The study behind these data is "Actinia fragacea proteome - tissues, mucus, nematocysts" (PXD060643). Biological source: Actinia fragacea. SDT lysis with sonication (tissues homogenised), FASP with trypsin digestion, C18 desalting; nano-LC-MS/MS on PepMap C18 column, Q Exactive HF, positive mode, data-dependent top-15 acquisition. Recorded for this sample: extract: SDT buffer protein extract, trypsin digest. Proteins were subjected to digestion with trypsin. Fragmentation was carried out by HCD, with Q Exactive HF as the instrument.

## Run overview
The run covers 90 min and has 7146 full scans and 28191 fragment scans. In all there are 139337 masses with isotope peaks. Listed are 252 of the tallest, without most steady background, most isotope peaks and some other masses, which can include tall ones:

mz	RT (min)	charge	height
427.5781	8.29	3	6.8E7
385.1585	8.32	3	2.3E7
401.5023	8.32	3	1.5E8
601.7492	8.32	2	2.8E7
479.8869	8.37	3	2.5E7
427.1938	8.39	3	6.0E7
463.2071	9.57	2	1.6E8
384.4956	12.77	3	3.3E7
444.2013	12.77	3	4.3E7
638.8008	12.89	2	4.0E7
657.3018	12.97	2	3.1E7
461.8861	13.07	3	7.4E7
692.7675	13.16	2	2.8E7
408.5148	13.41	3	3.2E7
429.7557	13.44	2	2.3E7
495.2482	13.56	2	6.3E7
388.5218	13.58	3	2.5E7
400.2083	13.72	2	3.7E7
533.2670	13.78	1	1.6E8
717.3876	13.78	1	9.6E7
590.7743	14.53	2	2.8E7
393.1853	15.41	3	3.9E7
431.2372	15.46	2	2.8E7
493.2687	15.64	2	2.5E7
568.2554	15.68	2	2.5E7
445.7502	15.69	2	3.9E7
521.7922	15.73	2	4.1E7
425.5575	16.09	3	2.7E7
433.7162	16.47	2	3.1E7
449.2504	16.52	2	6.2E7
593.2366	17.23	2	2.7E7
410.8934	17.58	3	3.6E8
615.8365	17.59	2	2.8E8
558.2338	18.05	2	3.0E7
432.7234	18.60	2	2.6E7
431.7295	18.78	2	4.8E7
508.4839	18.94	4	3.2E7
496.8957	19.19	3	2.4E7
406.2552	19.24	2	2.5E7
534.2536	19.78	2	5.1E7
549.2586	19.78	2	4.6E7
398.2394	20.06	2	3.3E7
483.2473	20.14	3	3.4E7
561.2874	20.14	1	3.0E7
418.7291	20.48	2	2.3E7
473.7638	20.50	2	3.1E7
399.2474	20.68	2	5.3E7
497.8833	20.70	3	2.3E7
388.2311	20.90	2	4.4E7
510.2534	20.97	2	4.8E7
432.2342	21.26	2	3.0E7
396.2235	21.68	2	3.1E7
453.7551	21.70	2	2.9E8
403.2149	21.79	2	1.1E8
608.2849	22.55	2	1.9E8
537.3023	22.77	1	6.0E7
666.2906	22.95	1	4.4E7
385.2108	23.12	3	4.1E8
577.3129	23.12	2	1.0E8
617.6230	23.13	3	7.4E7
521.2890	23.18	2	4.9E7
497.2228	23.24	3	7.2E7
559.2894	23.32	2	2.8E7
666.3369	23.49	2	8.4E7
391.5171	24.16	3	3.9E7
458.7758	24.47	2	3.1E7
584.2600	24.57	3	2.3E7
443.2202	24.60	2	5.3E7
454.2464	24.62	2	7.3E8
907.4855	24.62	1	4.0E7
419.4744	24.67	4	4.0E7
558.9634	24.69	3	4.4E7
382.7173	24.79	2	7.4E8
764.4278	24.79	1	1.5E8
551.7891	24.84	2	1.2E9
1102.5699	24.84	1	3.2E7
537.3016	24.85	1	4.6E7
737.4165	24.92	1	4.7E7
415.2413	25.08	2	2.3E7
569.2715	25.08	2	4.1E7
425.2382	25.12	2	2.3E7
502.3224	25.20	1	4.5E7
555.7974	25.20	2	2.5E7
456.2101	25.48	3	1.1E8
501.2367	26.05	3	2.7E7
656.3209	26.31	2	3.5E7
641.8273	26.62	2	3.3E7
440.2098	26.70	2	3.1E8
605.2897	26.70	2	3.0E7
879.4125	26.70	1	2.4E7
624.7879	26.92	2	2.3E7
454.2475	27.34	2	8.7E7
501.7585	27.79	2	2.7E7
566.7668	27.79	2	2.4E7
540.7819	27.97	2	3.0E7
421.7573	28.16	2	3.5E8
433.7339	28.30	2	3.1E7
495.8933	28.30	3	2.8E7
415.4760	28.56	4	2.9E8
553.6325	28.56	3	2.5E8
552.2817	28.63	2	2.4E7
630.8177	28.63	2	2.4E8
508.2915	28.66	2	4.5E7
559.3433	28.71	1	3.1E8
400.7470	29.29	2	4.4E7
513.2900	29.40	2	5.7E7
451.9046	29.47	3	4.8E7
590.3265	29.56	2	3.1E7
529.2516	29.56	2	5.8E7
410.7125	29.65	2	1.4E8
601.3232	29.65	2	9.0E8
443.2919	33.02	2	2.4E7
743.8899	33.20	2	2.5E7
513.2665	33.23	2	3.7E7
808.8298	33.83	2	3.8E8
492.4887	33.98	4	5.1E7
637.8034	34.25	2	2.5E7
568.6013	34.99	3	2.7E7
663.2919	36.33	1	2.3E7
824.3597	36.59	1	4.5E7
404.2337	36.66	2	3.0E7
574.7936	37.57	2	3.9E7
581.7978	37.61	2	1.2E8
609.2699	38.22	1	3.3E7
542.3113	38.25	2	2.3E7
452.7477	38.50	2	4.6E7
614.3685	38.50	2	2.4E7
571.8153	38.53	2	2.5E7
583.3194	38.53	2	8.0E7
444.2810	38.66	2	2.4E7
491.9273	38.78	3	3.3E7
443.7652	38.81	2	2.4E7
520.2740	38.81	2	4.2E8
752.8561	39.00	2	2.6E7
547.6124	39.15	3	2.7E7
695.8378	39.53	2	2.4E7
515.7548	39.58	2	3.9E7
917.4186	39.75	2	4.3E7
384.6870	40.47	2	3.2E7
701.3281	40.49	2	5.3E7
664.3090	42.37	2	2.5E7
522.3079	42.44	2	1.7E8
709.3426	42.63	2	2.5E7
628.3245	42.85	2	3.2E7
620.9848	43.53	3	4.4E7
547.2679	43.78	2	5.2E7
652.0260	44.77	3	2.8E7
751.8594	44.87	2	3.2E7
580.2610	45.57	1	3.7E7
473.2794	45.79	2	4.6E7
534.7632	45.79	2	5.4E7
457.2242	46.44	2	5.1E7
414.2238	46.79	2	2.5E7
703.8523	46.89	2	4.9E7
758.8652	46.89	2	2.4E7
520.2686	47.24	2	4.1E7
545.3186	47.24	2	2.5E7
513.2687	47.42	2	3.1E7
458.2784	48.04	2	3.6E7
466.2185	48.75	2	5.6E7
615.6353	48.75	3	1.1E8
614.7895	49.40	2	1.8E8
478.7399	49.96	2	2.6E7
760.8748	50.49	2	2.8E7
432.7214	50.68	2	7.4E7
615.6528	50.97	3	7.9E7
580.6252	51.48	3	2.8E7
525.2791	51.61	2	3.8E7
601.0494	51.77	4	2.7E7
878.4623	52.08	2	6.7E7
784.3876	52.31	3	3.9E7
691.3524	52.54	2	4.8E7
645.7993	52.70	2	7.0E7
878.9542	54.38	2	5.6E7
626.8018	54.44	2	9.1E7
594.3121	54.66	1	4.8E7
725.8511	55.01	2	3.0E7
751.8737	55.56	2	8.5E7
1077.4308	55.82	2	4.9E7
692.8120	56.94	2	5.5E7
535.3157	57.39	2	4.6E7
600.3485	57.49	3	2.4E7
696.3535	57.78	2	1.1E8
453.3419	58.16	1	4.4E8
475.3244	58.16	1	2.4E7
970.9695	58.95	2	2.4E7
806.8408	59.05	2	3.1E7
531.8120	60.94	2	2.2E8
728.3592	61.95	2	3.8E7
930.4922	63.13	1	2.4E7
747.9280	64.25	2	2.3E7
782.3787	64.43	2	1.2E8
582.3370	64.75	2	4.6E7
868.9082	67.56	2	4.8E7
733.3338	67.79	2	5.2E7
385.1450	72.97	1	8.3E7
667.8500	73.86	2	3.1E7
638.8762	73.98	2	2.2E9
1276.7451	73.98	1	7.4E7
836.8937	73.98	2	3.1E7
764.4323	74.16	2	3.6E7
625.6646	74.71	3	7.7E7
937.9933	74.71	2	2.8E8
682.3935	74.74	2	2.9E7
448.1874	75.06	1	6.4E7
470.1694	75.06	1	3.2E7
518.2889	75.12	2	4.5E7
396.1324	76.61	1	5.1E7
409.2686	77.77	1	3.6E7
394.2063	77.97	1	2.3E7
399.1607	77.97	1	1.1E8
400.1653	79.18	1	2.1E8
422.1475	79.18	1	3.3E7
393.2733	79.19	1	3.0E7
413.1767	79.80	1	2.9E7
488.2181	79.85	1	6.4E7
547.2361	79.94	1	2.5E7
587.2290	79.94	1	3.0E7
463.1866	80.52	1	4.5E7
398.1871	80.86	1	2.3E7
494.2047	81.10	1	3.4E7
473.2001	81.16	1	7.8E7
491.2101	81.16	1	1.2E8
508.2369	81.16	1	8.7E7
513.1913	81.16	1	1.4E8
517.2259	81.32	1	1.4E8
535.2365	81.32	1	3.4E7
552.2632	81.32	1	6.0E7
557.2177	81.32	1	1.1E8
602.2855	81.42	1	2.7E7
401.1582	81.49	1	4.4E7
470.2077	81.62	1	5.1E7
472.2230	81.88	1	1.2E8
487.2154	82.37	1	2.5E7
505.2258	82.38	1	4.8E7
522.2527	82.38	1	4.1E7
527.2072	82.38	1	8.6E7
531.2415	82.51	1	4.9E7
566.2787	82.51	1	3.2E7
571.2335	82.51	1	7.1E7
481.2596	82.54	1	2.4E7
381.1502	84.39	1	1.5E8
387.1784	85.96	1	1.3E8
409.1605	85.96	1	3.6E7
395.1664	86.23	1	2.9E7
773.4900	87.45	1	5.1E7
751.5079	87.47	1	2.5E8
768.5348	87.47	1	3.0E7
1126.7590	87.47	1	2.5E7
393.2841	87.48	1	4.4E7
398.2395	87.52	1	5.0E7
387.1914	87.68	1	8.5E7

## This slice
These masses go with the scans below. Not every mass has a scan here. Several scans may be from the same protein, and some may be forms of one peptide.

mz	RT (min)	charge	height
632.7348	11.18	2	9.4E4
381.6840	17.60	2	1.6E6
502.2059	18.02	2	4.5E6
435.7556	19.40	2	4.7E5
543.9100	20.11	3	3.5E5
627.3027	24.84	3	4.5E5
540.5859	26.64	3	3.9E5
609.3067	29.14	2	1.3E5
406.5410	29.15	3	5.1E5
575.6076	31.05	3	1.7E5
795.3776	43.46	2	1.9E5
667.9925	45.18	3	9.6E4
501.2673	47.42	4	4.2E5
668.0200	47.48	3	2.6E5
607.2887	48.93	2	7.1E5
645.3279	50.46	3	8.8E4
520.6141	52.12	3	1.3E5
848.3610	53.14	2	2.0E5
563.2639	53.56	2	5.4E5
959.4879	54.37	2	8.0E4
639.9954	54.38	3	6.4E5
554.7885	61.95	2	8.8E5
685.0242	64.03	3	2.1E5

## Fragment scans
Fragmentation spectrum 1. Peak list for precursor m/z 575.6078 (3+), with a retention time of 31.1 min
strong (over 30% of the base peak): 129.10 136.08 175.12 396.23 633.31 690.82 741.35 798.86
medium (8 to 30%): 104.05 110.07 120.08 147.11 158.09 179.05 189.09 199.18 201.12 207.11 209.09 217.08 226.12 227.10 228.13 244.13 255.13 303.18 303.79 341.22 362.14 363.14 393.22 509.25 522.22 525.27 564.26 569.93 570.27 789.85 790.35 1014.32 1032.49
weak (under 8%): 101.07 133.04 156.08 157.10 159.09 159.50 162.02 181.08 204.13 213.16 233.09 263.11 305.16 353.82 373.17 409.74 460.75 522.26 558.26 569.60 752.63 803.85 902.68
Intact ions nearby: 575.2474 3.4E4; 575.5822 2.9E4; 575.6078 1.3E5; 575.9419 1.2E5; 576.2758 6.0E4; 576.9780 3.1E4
Sequences that fit: unassigned

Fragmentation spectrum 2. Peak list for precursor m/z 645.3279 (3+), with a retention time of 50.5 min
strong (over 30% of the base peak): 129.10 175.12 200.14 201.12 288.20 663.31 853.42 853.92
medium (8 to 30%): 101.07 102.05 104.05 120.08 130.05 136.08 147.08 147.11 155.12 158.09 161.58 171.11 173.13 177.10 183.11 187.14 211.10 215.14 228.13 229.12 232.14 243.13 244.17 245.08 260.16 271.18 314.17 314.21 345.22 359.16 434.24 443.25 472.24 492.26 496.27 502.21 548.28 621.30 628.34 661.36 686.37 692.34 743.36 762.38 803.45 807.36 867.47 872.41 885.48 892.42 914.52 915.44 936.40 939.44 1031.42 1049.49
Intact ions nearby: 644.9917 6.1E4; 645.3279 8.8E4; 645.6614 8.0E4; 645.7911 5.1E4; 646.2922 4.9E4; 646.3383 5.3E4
Sequences that fit:
1. KIPTAC[Carbamidomethyl]ITIEDAEM[Oxidation]LGR | 0.99
Source protein: Carboxypeptidase Q (LOC116289924, A0A6P8H8F7, Actinia tenebrosa)
Peak labels:
* 102.05 = Imm-E
* 104.05 = Imm-M
* 158.09 = y1-NH3
* 175.12 = y1
* 232.14 = y2
* 345.22 = y3
* 434.24 = b8-H2O²⁺
* 443.25 = b8²⁺
* 492.26 = y4
* 621.30 = y5
* 628.34 = y6-CH4SO
* 692.34 = y6
* 743.36 = y7-CH4SO
* 807.36 = y7
* 867.47 = b8-H2O
* 872.41 = y8-CH4SO
* 885.48 = b8
* 936.40 = y8
* 1049.49 = y9

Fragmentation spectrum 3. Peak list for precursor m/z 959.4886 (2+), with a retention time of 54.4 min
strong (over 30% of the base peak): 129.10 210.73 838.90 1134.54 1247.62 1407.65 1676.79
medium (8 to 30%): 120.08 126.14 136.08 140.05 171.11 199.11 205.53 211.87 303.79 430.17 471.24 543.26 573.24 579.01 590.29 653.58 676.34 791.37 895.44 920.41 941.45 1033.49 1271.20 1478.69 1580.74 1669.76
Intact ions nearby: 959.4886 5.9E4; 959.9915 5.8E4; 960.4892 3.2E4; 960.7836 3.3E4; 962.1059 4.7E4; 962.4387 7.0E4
Against scan 2, the neutral mass is about 16.00 Da lighter. Shifted by that mass: that scan's y6 to 676.34, y7 to 791.37, y8 to 920.41, y9 to 1033.49.
Sequences that fit:
1. KIPTAC[Carbamidomethyl]ITIEDAEMLGR | 0.99
Source protein: Carboxypeptidase Q (LOC116289924, A0A6P8H8F7, Actinia tenebrosa)
Peak labels:
* 171.11 = int(LG)
* 199.11 = int(PT)
* 430.17 = int(PTAC[Carbamidomethyl])
* 543.26 = int(PTAC[Carbamidomethyl]I)
* 676.34 = y6
* 791.37 = y7
* 838.90 = y15²⁺
* 895.44 = y16²⁺
* 920.41 = y8
* 1033.49 = y9
* 1134.54 = y10
* 1247.62 = y11
* 1407.65 = y12
* 1478.69 = y13
* 1676.79 = y15

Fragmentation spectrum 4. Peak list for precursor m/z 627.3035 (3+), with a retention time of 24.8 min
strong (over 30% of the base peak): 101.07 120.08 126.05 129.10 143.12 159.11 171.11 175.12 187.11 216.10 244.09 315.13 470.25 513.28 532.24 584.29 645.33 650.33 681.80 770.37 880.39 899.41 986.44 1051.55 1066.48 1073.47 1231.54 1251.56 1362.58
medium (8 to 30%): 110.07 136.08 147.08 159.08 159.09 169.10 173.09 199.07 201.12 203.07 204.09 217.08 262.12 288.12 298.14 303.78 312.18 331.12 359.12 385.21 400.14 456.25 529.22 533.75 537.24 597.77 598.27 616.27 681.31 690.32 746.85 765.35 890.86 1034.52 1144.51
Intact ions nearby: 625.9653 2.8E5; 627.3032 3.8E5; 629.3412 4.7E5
Sequences that fit:
1. VATDLQGGASVDDHGPSPR at M+1 | 0.99
Source protein: Arfaptin-2-like isoform X1 (LOC116286661, A0A6P8H8K2, Actinia tenebrosa)
Peak labels:
* 101.07 = Imm-Q
* 110.07 = Imm-H
* 143.12 = a2
* 171.11 = b2
* 175.12 = y1
* 216.10 = int(GAS)
* 288.12 = int(ATD)
* 456.25 = y4
* 513.28 = y5
* 533.75 = y10²⁺
* 597.77 = y12²⁺
* 598.27 = y12²⁺ M+1
* 650.33 = y6
* 681.31 = y14-H2O²⁺
* 681.80 = y14-NH3²⁺
* 690.32 = y14²⁺
* 746.85 = y15²⁺
* 765.35 = y7
* 880.39 = y8
* 1066.48 = y10
* 1251.56 = y13

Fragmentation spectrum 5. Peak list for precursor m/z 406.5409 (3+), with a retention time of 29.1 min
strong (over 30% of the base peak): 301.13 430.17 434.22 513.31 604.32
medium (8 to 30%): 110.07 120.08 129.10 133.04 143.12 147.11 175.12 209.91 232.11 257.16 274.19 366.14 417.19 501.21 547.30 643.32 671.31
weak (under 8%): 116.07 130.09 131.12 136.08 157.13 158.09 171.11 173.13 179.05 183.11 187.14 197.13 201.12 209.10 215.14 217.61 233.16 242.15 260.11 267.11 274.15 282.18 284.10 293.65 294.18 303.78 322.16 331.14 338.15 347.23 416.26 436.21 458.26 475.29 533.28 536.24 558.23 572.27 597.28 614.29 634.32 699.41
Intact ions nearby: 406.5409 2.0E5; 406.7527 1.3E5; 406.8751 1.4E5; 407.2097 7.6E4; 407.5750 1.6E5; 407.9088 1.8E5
Sequences that fit:
1. YHEALGLC[Carbamidomethyl]VR | 0.99
Source protein: Uncharacterized protein LOC116293562 (LOC116293562, A0A6P8HMC5, Actinia tenebrosa)
Peak labels:
* 110.07 = Imm-H
* 133.04 = Imm-C(cam)
* 136.08 = Imm-Y
* 143.12 = int(LG-CO)
* 158.09 = y1-NH3
* 171.11 = int(LG)
* 175.12 = y1
* 209.10 = y3-NH3²⁺
* 217.61 = y3²⁺
* 232.11 = int(C[Carbamidomethyl]V-CO)
* 242.15 = int(ALG)
* 257.16 = y2-NH3
* 260.11 = int(C[Carbamidomethyl]V)
* 267.11 = int(HE)
* 274.15 = y4²⁺
* 274.19 = y2
* 301.13 = b2
* 331.14 = int(GLC[Carbamidomethyl])
* 338.15 = int(HEA)
* 417.19 = y3-NH3
* 430.17 = b3
* 434.22 = y3
* 501.21 = b4
* 547.30 = y4
* 604.32 = y5
* 614.29 = b5
* 643.32 = a6
* 671.31 = b6

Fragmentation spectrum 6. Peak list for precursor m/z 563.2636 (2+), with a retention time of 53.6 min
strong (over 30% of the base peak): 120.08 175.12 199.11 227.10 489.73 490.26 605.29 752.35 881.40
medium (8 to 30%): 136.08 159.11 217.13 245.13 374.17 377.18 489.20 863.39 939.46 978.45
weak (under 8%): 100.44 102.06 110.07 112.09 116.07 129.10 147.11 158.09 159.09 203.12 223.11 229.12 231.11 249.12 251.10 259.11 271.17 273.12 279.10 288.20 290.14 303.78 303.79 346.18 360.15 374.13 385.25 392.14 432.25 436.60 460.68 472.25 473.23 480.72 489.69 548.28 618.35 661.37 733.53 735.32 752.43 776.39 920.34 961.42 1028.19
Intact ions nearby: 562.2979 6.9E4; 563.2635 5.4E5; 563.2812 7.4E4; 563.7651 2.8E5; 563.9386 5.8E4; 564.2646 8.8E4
Sequences that fit:
1. FPEFDLSDR | 0.99
Source protein: Protein DEK-like (LOC116304115, A0A6P8IRP1, Actinia tenebrosa)
Peak labels:
* 102.06 = Imm-E
* 112.09 = Imm-R-NH3
* 120.08 = Imm-F
* 158.09 = y1-NH3
* 175.12 = y1
* 199.11 = int(PE-CO)
* 217.13 = a2
* 227.10 = int(PE)
* 229.12 = int(DL)
* 245.13 = b2
* 273.12 = y2-NH3
* 290.14 = y2
* 346.18 = a3
* 360.15 = y3-NH3
* 374.13 = int(EFD-H2O)
* 374.17 = b3
* 377.18 = y3
* 392.14 = int(EFD)
* 472.25 = y4-H2O
* 473.23 = y4-NH3
* 480.72 = y8-H2O²⁺
* 489.20 = int(PEFD)
* 489.73 = y8²⁺
* 490.26 = y4
* 605.29 = y5
* 735.32 = y6-NH3
* 752.35 = y6
* 863.39 = y7-H2O
* 881.40 = y7
* 961.42 = y8-NH3
* 978.45 = y8

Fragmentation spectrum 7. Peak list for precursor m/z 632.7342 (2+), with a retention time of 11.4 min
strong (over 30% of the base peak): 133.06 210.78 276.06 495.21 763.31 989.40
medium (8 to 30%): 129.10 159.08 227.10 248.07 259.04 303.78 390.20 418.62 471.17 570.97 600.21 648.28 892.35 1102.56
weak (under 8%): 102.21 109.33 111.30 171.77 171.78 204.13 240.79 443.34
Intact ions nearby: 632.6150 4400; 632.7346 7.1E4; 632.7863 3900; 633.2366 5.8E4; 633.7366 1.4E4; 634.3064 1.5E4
Sequences that fit:
1. DC[Carbamidomethyl]PEDEEKGGD[Methyl] | 0.75
2. DC[Carbamidomethyl]PEDEEK[Methyl]GGD | 0.15
3. another sequence or form | 0.10
Source protein: Cellular nucleic acid-binding protein-like (LOC116305876, A0A6P8IX35, Actinia tenebrosa)
Peak labels, assuming the first:
* 227.10 = int(PE)
* 248.07 = a2
* 276.06 = b2
* 390.20 = y4
* 471.17 = int(PEDE)
* 495.21 = y9²⁺
* 600.21 = int(PEDEE)
* 648.28 = y6
* 763.31 = y7
* 892.35 = y8
* 989.40 = y9

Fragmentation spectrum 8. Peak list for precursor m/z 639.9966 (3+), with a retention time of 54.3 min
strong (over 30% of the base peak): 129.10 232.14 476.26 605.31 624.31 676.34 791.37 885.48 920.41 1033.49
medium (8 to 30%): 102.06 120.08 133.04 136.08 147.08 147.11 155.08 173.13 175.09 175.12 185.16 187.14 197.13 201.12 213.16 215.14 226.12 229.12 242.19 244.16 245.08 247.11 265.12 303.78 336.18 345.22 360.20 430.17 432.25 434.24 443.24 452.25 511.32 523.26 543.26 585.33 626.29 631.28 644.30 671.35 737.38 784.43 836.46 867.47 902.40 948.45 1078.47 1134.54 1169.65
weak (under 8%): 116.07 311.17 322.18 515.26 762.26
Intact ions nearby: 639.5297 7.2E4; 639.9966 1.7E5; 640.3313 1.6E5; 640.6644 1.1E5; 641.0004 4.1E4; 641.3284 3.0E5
The same neutral mass as scan 3, at another charge and at about the same time. Shared peaks include scan 3's y6, y7, y8, y9 and y10.
Sequences that fit:
1. KIPTAC[Carbamidomethyl]ITIEDAEMLGR | 0.99
Source protein: Carboxypeptidase Q (LOC116289924, A0A6P8H8F7, Actinia tenebrosa)
Peak labels:
* 102.06 = Imm-E
* 133.04 = Imm-C(cam)
* 175.12 = y1
* 187.14 = int(IT-CO)
* 197.13 = int(IT-H2O)
* 215.14 = int(IT)
* 232.14 = y2
* 242.19 = b2
* 245.08 = int(ED)
* 336.18 = b6²⁺
* 345.22 = y3
* 430.17 = int(PTAC[Carbamidomethyl])
* 434.24 = b8-H2O²⁺
* 443.24 = b8²⁺
* 476.26 = y4
* 511.32 = b5
* 543.26 = int(PTAC[Carbamidomethyl]I)
* 605.31 = y5
* 644.30 = int(PTAC[Carbamidomethyl]IT)
* 671.35 = b6
* 676.34 = y6
* 784.43 = b7
* 791.37 = y7
* 867.47 = b8-H2O
* 885.48 = b8
* 902.40 = y8-H2O
* 920.41 = y8
* 1033.49 = y9
* 1134.54 = y10

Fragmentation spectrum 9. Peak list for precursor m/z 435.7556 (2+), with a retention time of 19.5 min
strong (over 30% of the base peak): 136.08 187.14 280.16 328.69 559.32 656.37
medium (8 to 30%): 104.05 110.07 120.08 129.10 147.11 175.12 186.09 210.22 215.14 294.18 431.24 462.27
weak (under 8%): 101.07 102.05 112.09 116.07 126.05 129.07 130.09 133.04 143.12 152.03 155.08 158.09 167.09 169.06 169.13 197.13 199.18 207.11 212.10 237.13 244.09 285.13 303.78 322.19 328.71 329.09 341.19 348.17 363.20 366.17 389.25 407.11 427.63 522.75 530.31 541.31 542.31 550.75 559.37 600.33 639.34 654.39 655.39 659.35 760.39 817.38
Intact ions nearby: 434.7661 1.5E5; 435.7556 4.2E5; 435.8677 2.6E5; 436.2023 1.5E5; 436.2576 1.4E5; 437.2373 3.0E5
Sequences that fit:
1. TLPPVTSR | 0.99
Source protein: Carboxypeptidase Q (LOC116289924, A0A6P8H8F7, Actinia tenebrosa)
Peak labels:
* 112.09 = Imm-R-NH3
* 158.09 = y1-NH3
* 175.12 = y1
* 187.14 = a2
* 197.13 = b2-H2O
* 215.14 = b2
* 280.16 = y5²⁺
* 294.18 = b3-H2O
* 328.69 = y6²⁺
* 363.20 = y3
* 462.27 = y4
* 541.31 = y5-H2O
* 559.32 = y5
* 639.34 = y6-NH3
* 656.37 = y6

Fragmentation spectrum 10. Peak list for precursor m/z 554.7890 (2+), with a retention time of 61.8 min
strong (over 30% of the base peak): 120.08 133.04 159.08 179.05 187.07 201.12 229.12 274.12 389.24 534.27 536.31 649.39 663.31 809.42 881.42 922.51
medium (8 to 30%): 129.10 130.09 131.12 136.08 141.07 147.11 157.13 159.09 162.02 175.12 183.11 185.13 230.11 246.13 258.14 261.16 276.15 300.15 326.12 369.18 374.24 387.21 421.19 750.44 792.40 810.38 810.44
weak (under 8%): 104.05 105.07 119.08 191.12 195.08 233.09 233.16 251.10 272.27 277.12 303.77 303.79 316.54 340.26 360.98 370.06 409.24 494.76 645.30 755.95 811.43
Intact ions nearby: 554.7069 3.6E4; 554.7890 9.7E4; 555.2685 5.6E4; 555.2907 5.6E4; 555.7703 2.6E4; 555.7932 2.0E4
Sequences that fit:
1. DALC[Carbamidomethyl]IFLEK | 0.99
Source protein: Uncharacterized protein LOC116293562 (LOC116293562, A0A6P8HMC5, Actinia tenebrosa)
Peak labels:
* 120.08 = Imm-F
* 129.10 = y1-H2O
* 130.09 = y1-NH3
* 133.04 = Imm-C(cam)
* 147.11 = y1
* 157.13 = int(AL-CO)
* 159.08 = a2
* 185.13 = int(AL)
* 187.07 = b2
* 233.16 = int(IF-CO)
* 246.13 = int(LC[Carbamidomethyl]-CO)
* 258.14 = y2-H2O
* 261.16 = int(IF)
* 274.12 = int(LC[Carbamidomethyl])
* 276.15 = y2
* 300.15 = b3
* 374.24 = int(IFL)
* 387.21 = int(LC[Carbamidomethyl]I)
* 389.24 = y3
* 421.19 = int(C[Carbamidomethyl]IF)
* 534.27 = int(LC[Carbamidomethyl]IF)
* 536.31 = y4
* 649.39 = y5
* 792.40 = y6-NH3
* 809.42 = y6
* 922.51 = y7

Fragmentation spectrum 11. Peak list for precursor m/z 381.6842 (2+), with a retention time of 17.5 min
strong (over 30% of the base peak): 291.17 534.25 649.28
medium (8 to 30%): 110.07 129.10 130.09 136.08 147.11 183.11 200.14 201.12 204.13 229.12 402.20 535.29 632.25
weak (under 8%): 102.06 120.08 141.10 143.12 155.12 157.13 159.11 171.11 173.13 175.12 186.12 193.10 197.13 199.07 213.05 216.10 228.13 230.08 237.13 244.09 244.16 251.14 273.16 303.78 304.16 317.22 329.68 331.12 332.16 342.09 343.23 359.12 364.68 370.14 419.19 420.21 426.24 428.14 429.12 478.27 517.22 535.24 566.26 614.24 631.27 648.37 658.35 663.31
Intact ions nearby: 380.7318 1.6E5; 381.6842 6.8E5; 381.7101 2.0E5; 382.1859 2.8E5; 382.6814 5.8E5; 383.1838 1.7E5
Sequences that fit:
1. LDNSDAK | 0.80
2. another sequence or form | 0.20
Source protein: TNF receptor-associated factor 2-like (LOC116304828, A0A6P8IWZ7, Actinia tenebrosa), if the peptide is right
Peak labels:
* 129.10 = y1-H2O
* 130.09 = y1-NH3
* 147.11 = y1
* 200.14 = y2-H2O
* 201.12 = a2
* 229.12 = b2
* 230.08 = int(DN)
* 402.20 = y4-H2O
* 420.21 = y4
* 517.22 = y5-NH3
* 534.25 = y5
* 631.27 = y6-H2O
* 632.25 = y6-NH3
* 649.28 = y6

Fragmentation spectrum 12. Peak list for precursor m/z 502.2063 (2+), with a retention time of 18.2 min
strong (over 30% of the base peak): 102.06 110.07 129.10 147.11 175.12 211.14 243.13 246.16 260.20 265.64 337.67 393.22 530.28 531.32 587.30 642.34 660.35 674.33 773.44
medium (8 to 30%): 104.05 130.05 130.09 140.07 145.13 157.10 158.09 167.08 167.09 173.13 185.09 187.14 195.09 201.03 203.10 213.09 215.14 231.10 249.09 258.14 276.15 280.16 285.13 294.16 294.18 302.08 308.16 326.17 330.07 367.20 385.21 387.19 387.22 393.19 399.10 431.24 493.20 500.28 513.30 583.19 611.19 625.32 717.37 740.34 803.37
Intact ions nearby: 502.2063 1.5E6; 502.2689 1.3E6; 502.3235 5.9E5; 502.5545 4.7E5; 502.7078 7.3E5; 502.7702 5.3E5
Sequences that fit:
1. C[Pyro-carbamidomethyl]GESGHFAR | 0.75
2. another sequence or form | 0.25
Source protein: Cellular nucleic acid-binding protein-like (LOC116305876, A0A6P8IX35, Actinia tenebrosa), if the peptide is right
Peak labels:
* 102.06 = Imm-E
* 110.07 = Imm-H
* 158.09 = y1-NH3
* 175.12 = y1
* 201.03 = b2
* 246.16 = y2
* 265.64 = y4²⁺
* 294.16 = y5²⁺
* 302.08 = a3
* 330.07 = b3
* 337.67 = y6²⁺
* 393.19 = y7-H2O²⁺
* 393.22 = y3
* 399.10 = b4-H2O
* 493.20 = precursor-H2O²⁺
* 530.28 = y4
* 583.19 = a6
* 587.30 = y5
* 611.19 = b6
* 674.33 = y6
* 803.37 = y7

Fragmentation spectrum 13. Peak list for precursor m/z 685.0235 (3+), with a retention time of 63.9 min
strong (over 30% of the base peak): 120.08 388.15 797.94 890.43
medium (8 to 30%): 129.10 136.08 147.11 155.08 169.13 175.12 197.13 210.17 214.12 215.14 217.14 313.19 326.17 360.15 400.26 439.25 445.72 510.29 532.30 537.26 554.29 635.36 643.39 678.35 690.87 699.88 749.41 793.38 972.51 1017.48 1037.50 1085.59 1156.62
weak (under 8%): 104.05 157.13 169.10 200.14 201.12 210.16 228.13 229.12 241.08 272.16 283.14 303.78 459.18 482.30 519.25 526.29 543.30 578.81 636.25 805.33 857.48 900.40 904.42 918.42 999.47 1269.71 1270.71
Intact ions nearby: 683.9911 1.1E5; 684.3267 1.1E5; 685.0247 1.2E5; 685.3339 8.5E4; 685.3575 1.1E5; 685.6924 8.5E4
Sequences that fit:
1. [Gln->pyro-Glu]-QEFAPVELAIDVDKDKPR | 0.99
Source protein: Titin-like isoform X2 (LOC116288075, A0A6P8H2N7, Actinia tenebrosa)
Peak labels:
* 120.08 = Imm-F
* 169.10 = int(AP)
* 169.13 = int(PV-CO)
* 175.12 = y1
* 197.13 = int(PV)
* 201.12 = int(VE-CO)
* 229.12 = int(VE)
* 241.08 = b2
* 326.17 = int(PVE)
* 360.15 = a3
* 388.15 = b3
* 400.26 = y3
* 439.25 = int(PVEL)
* 459.18 = b4
* 510.29 = int(PVELA)
* 543.30 = y9²⁺
* 578.81 = y10²⁺
* 635.36 = y11²⁺
* 643.39 = y5
* 690.87 = y12-H2O²⁺
* 699.88 = y12²⁺
* 749.41 = y13²⁺
* 797.94 = y14²⁺
* 857.48 = y7
* 972.51 = y8
* 1085.59 = y9
* 1156.62 = y10
* 1269.71 = y11
* 1270.71 = y11 M+1

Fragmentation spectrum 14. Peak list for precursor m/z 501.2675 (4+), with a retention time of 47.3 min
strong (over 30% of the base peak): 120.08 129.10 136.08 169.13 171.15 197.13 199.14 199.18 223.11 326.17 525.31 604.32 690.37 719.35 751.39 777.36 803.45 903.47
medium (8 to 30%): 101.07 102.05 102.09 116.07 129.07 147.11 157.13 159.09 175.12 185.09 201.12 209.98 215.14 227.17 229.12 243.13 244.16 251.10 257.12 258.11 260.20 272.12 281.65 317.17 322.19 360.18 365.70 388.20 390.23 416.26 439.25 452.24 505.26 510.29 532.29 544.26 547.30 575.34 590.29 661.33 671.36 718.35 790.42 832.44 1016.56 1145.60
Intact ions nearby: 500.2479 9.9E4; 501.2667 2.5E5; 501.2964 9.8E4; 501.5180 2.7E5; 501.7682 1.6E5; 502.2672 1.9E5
Sequences that fit:
1. GKQEFAPVELAIDVDKDK | 0.99
Source protein: Titin-like isoform X2 (LOC116288075, A0A6P8H2N7, Actinia tenebrosa)
Peak labels:
* 101.07 = Imm-Q
* 102.05 = Imm-E
* 120.08 = Imm-F
* 129.10 = y1-H2O
* 147.11 = y1
* 326.17 = int(PVE)
* 360.18 = y6²⁺
* 390.23 = y3
* 439.25 = int(PVEL)
* 452.24 = y8²⁺
* 505.26 = y4
* 510.29 = int(PVELA)
* 590.29 = b5
* 604.32 = y5
* 661.33 = b6
* 671.36 = y12²⁺
* 719.35 = y6
* 832.44 = y7
* 903.47 = y8
* 1016.56 = y9
* 1145.60 = y10

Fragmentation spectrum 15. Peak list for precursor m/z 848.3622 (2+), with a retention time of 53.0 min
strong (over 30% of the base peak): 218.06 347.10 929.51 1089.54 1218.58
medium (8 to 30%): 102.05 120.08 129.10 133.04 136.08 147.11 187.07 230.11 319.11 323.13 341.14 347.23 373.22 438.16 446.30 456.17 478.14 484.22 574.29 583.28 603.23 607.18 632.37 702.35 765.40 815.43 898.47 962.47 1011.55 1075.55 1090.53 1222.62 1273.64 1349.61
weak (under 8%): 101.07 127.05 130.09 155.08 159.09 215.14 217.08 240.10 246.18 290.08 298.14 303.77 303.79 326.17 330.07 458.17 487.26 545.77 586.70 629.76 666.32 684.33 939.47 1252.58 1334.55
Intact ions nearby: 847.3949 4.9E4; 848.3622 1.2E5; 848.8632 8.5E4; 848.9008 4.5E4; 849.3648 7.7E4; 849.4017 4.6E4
Sequences that fit:
1. C[Carbamidomethyl]GEMEC[Carbamidomethyl]PAEWVTVK | 0.99
Source protein: A disintegrin and metalloproteinase with thrombospondin motifs 16-like (LOC116307800, A0A6P8J221, Actinia tenebrosa)
Peak labels:
* 102.05 = Imm-E
* 129.10 = y1-H2O
* 130.09 = y1-NH3
* 133.04 = a1
* 147.11 = y1
* 159.09 = Imm-W
* 187.07 = int(GE)
* 218.06 = b2
* 246.18 = y2
* 290.08 = int(EC[Carbamidomethyl])
* 298.14 = int(PAE)
* 319.11 = a3
* 347.10 = b3
* 347.23 = y3
* 446.30 = y4
* 458.17 = int(EC[Carbamidomethyl]PA)
* 478.14 = b4
* 484.22 = int(PAEW)
* 583.28 = int(PAEWV)
* 607.18 = b5
* 632.37 = y5
* 684.33 = int(PAEWVT)
* 815.43 = y7-NH3
* 929.51 = y8
* 1089.54 = y9
* 1218.58 = y10
* 1349.61 = y11

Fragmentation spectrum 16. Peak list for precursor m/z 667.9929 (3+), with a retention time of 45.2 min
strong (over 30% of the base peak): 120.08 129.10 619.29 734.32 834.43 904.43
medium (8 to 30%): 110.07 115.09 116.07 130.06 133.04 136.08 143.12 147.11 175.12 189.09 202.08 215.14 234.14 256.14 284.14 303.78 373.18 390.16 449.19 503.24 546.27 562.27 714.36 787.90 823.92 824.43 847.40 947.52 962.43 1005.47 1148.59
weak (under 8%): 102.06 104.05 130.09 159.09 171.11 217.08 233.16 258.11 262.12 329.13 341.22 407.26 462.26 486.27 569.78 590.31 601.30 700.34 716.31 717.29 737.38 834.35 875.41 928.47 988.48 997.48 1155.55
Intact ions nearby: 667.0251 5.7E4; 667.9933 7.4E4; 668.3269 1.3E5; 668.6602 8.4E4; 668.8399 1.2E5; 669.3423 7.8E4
Sequences that fit: unassigned
Part of the spectrum fits: STSNLPFQIDSK (2+, m/z 668.84): y1 147.11, b2 189.09, y2 234.14, b4 390.16, y4 462.26, b5 503.24, y5 590.31, y6 737.38, y7 834.43, y8 947.52

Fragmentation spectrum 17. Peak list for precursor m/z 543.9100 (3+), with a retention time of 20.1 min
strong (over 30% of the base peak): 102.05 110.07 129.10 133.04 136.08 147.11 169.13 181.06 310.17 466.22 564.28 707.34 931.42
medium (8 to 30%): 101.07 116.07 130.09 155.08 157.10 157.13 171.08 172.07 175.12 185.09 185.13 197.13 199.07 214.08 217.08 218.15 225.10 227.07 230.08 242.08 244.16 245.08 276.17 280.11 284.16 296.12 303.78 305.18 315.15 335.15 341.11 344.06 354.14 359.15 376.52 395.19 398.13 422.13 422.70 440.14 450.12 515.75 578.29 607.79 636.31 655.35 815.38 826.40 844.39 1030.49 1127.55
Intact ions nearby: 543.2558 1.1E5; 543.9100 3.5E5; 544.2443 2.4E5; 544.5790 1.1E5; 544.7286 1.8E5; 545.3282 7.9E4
Sequences that fit:
1. EDNGSPVSHELC[Carbamidomethyl]SAK | 0.99
Source protein: A disintegrin and metalloproteinase with thrombospondin motifs 16-like (LOC116307800, A0A6P8J221, Actinia tenebrosa)
Peak labels:
* 102.05 = a1
* 110.07 = Imm-H
* 129.10 = y1-H2O
* 130.09 = y1-NH3
* 133.04 = Imm-C(cam)
* 147.11 = y1
* 157.10 = int(SP-CO)
* 169.13 = int(PV-CO)
* 172.07 = int(NG)
* 185.09 = int(SP)
* 197.13 = int(PV)
* 217.08 = a2
* 218.15 = y2
* 225.10 = int(SH)
* 227.07 = b2-H2O
* 230.08 = int(DN)
* 245.08 = b2
* 284.16 = int(SPV)
* 305.18 = y3
* 341.11 = b3-H2O
* 354.14 = int(SHE)
* 398.13 = b4-H2O
* 422.70 = y7²⁺
* 466.22 = y8²⁺
* 515.75 = y9²⁺
* 564.28 = y10²⁺
* 578.29 = y5
* 607.79 = y11²⁺
* 636.31 = y12²⁺
* 707.34 = y6
* 844.39 = y7
* 931.42 = y8
* 1030.49 = y9
* 1127.55 = y10

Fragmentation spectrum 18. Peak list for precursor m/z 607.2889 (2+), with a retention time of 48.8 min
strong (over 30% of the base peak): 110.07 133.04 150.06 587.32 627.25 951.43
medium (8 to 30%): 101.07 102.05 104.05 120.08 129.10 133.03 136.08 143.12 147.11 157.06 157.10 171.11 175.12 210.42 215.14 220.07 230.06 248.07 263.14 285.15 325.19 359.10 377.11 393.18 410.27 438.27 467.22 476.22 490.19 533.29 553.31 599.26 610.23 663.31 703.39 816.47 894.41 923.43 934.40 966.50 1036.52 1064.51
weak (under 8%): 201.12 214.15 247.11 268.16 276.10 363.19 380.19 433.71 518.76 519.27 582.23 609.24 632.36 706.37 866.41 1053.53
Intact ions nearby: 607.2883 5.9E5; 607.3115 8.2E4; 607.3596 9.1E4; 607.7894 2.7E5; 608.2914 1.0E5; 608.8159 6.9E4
Sequences that fit: no peptide assigned

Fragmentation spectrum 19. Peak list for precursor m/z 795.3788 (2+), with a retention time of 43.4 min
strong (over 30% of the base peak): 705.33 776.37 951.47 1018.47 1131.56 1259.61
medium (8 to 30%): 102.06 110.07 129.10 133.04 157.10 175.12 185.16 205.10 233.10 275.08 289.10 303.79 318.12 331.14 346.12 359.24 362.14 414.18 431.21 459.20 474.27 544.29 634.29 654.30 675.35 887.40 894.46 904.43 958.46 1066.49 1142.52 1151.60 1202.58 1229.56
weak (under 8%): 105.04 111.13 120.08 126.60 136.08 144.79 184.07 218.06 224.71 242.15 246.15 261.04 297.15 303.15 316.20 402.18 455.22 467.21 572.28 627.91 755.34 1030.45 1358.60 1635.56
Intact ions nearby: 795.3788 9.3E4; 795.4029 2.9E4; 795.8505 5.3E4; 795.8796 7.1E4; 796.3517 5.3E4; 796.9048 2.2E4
Sequences that fit:
1. IGC[Carbamidomethyl]AAVNQAAC[Carbamidomethyl]DLAR | 0.75
2. another sequence or form | 0.25
Peak labels:
* 133.04 = Imm-C(cam)
* 175.12 = y1
* 242.15 = int(AAV)
* 246.15 = y2
* 289.10 = int(GC[Carbamidomethyl]A)
* 303.15 = a3
* 331.14 = b3
* 359.24 = y3
* 402.18 = b4
* 474.27 = y4
* 544.29 = a6
* 572.28 = b6
* 634.29 = y5
* 705.33 = y6
* 776.37 = y7
* 887.40 = y8-NH3
* 904.43 = y8
* 1018.47 = y9
* 1259.61 = y12

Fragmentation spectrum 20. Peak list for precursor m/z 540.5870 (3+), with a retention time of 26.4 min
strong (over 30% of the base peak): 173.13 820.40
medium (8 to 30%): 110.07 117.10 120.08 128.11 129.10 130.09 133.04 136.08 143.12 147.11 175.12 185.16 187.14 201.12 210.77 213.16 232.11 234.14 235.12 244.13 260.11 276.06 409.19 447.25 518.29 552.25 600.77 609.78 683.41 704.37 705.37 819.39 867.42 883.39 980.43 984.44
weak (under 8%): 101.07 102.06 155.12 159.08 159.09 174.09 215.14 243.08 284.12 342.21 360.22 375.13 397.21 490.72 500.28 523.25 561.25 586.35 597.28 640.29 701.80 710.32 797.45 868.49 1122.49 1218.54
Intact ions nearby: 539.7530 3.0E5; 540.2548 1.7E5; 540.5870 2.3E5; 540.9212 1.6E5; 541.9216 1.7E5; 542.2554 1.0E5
Sequences that fit:
1. SINSPHTGWQDYSK | 0.99
Source protein: Carboxypeptidase Q (LOC116289924, A0A6P8H8F7, Actinia tenebrosa)
Peak labels:
* 101.07 = Imm-Q
* 110.07 = Imm-H
* 129.10 = y1-H2O
* 130.09 = y1-NH3
* 136.08 = Imm-Y
* 147.11 = y1
* 159.09 = Imm-W
* 173.13 = a2
* 201.12 = b2
* 234.14 = y2
* 397.21 = y3
* 552.25 = y9-H2O²⁺
* 561.25 = y9²⁺
* 600.77 = y10-H2O²⁺
* 609.78 = y10²⁺
* 640.29 = y5
* 701.80 = y12-NH3²⁺
* 710.32 = y12²⁺
* 883.39 = y7
* 984.44 = y8
* 1218.54 = y10

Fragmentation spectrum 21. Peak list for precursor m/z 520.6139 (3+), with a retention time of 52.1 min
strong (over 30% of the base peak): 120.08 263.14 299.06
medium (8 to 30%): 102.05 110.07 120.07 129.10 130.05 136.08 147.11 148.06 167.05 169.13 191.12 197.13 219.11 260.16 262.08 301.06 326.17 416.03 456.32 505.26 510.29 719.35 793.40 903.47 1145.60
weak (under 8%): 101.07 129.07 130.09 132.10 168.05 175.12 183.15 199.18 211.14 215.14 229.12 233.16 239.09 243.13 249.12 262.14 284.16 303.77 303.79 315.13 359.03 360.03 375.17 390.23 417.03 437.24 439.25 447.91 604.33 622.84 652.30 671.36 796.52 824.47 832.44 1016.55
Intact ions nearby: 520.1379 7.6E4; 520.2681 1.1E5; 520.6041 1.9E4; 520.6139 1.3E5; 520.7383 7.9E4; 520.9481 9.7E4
Relative to scan 14, the neutral mass is about 442.22 Da lighter. Recurring here: scan 14's y4, y5, y6, y7, y8, y9, y10 and y12²⁺. Shifted by that mass: scan 14's b6 to 219.11 (b2 here).
Sequences that fit:
1. FAPVELAIDVDKDK | 0.99
Source protein: Titin-like isoform X2 (LOC116288075, A0A6P8H2N7, Actinia tenebrosa)
Peak labels:
* 102.05 = Imm-E
* 120.08 = Imm-F
* 129.10 = y1-H2O
* 130.09 = y1-NH3
* 147.11 = y1
* 191.12 = a2
* 219.11 = b2
* 262.14 = y2
* 326.17 = int(PVE)
* 390.23 = y3
* 439.25 = int(PVEL)
* 447.91 = y12³⁺
* 505.26 = y4
* 510.29 = int(PVELA)
* 604.33 = y5
* 622.84 = y11²⁺
* 671.36 = y12²⁺
* 719.35 = y6
* 832.44 = y7
* 903.47 = y8
* 1016.55 = y9
* 1145.60 = y10

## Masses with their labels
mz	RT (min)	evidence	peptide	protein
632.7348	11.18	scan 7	DC[Carbamidomethyl]PEDEEKGGD[Methyl] (site uncertain)	Cellular nucleic acid-binding protein-like (A0A6P8IX35)
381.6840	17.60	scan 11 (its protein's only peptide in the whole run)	LDNSDAK (uncertain)	TNF receptor-associated factor 2-like (A0A6P8IWZ7), if the peptide is right (rests on one peptide)
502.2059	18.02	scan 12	C[Pyro-carbamidomethyl]GESGHFAR (uncertain)	Cellular nucleic acid-binding protein-like (A0A6P8IX35), if the peptide is right
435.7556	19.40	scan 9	TLPPVTSR	Carboxypeptidase Q (A0A6P8H8F7)
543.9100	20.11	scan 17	EDNGSPVSHELC[Carbamidomethyl]SAK	A disintegrin and metalloproteinase with thrombospondin motifs 16-like (A0A6P8J221)
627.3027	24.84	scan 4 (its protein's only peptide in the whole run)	VATDLQGGASVDDHGPSPR at M+1	Arfaptin-2-like isoform X1 (A0A6P8H8K2) (rests on one peptide)
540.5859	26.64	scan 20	SINSPHTGWQDYSK	Carboxypeptidase Q (A0A6P8H8F7)
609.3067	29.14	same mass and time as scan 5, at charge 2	YHEALGLC[Carbamidomethyl]VR	Uncharacterized protein LOC116293562 (A0A6P8HMC5)
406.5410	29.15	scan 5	YHEALGLC[Carbamidomethyl]VR	Uncharacterized protein LOC116293562 (A0A6P8HMC5)
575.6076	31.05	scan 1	not assigned	-
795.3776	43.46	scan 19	IGC[Carbamidomethyl]AAVNQAAC[Carbamidomethyl]DLAR (uncertain)	-
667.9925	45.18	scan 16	not assigned	-
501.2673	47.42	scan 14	GKQEFAPVELAIDVDKDK	Titin-like isoform X2 (A0A6P8H2N7)
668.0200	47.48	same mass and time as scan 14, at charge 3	GKQEFAPVELAIDVDKDK	Titin-like isoform X2 (A0A6P8H2N7)
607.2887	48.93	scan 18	not assigned	-
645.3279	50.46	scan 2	KIPTAC[Carbamidomethyl]ITIEDAEM[Oxidation]LGR	Carboxypeptidase Q (A0A6P8H8F7)
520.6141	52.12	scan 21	FAPVELAIDVDKDK	Titin-like isoform X2 (A0A6P8H2N7)
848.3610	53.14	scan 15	C[Carbamidomethyl]GEMEC[Carbamidomethyl]PAEWVTVK	A disintegrin and metalloproteinase with thrombospondin motifs 16-like (A0A6P8J221)
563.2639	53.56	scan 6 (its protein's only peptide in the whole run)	FPEFDLSDR	Protein DEK-like (A0A6P8IRP1) (rests on one peptide)
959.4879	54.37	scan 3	KIPTAC[Carbamidomethyl]ITIEDAEMLGR	Carboxypeptidase Q (A0A6P8H8F7)
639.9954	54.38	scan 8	KIPTAC[Carbamidomethyl]ITIEDAEMLGR	Carboxypeptidase Q (A0A6P8H8F7)
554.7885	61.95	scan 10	DALC[Carbamidomethyl]IFLEK	Uncharacterized protein LOC116293562 (A0A6P8HMC5)
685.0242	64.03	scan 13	[Gln->pyro-Glu]-QEFAPVELAIDVDKDKPR	Titin-like isoform X2 (A0A6P8H2N7)

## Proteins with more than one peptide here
- Scans 2, 3, 8, 9 and 20: 3 peptides of Carboxypeptidase Q (LOC116289924, A0A6P8H8F7, Actinia tenebrosa). These scans cover residues 216-229, 233-249 and 267-274 of its 476 residues.
- Scans 5 and 10: 2 peptides of Uncharacterized protein LOC116293562 (LOC116293562, A0A6P8HMC5, Actinia tenebrosa). These scans cover residues 141-149 and 205-214 of its 256 residues.
- Scans 13, 14 and 21: 3 peptides of Titin-like isoform X2 (LOC116288075, A0A6P8H2N7, Actinia tenebrosa). These scans cover residues 3865-3878, 4002-4019 and 4085-4102 of its 15177 residues.
- Scans 15 and 17: 2 peptides of A disintegrin and metalloproteinase with thrombospondin motifs 16-like (LOC116307800, A0A6P8J221, Actinia tenebrosa). These scans cover residues 902-916 and 990-1003 of its 1059 residues.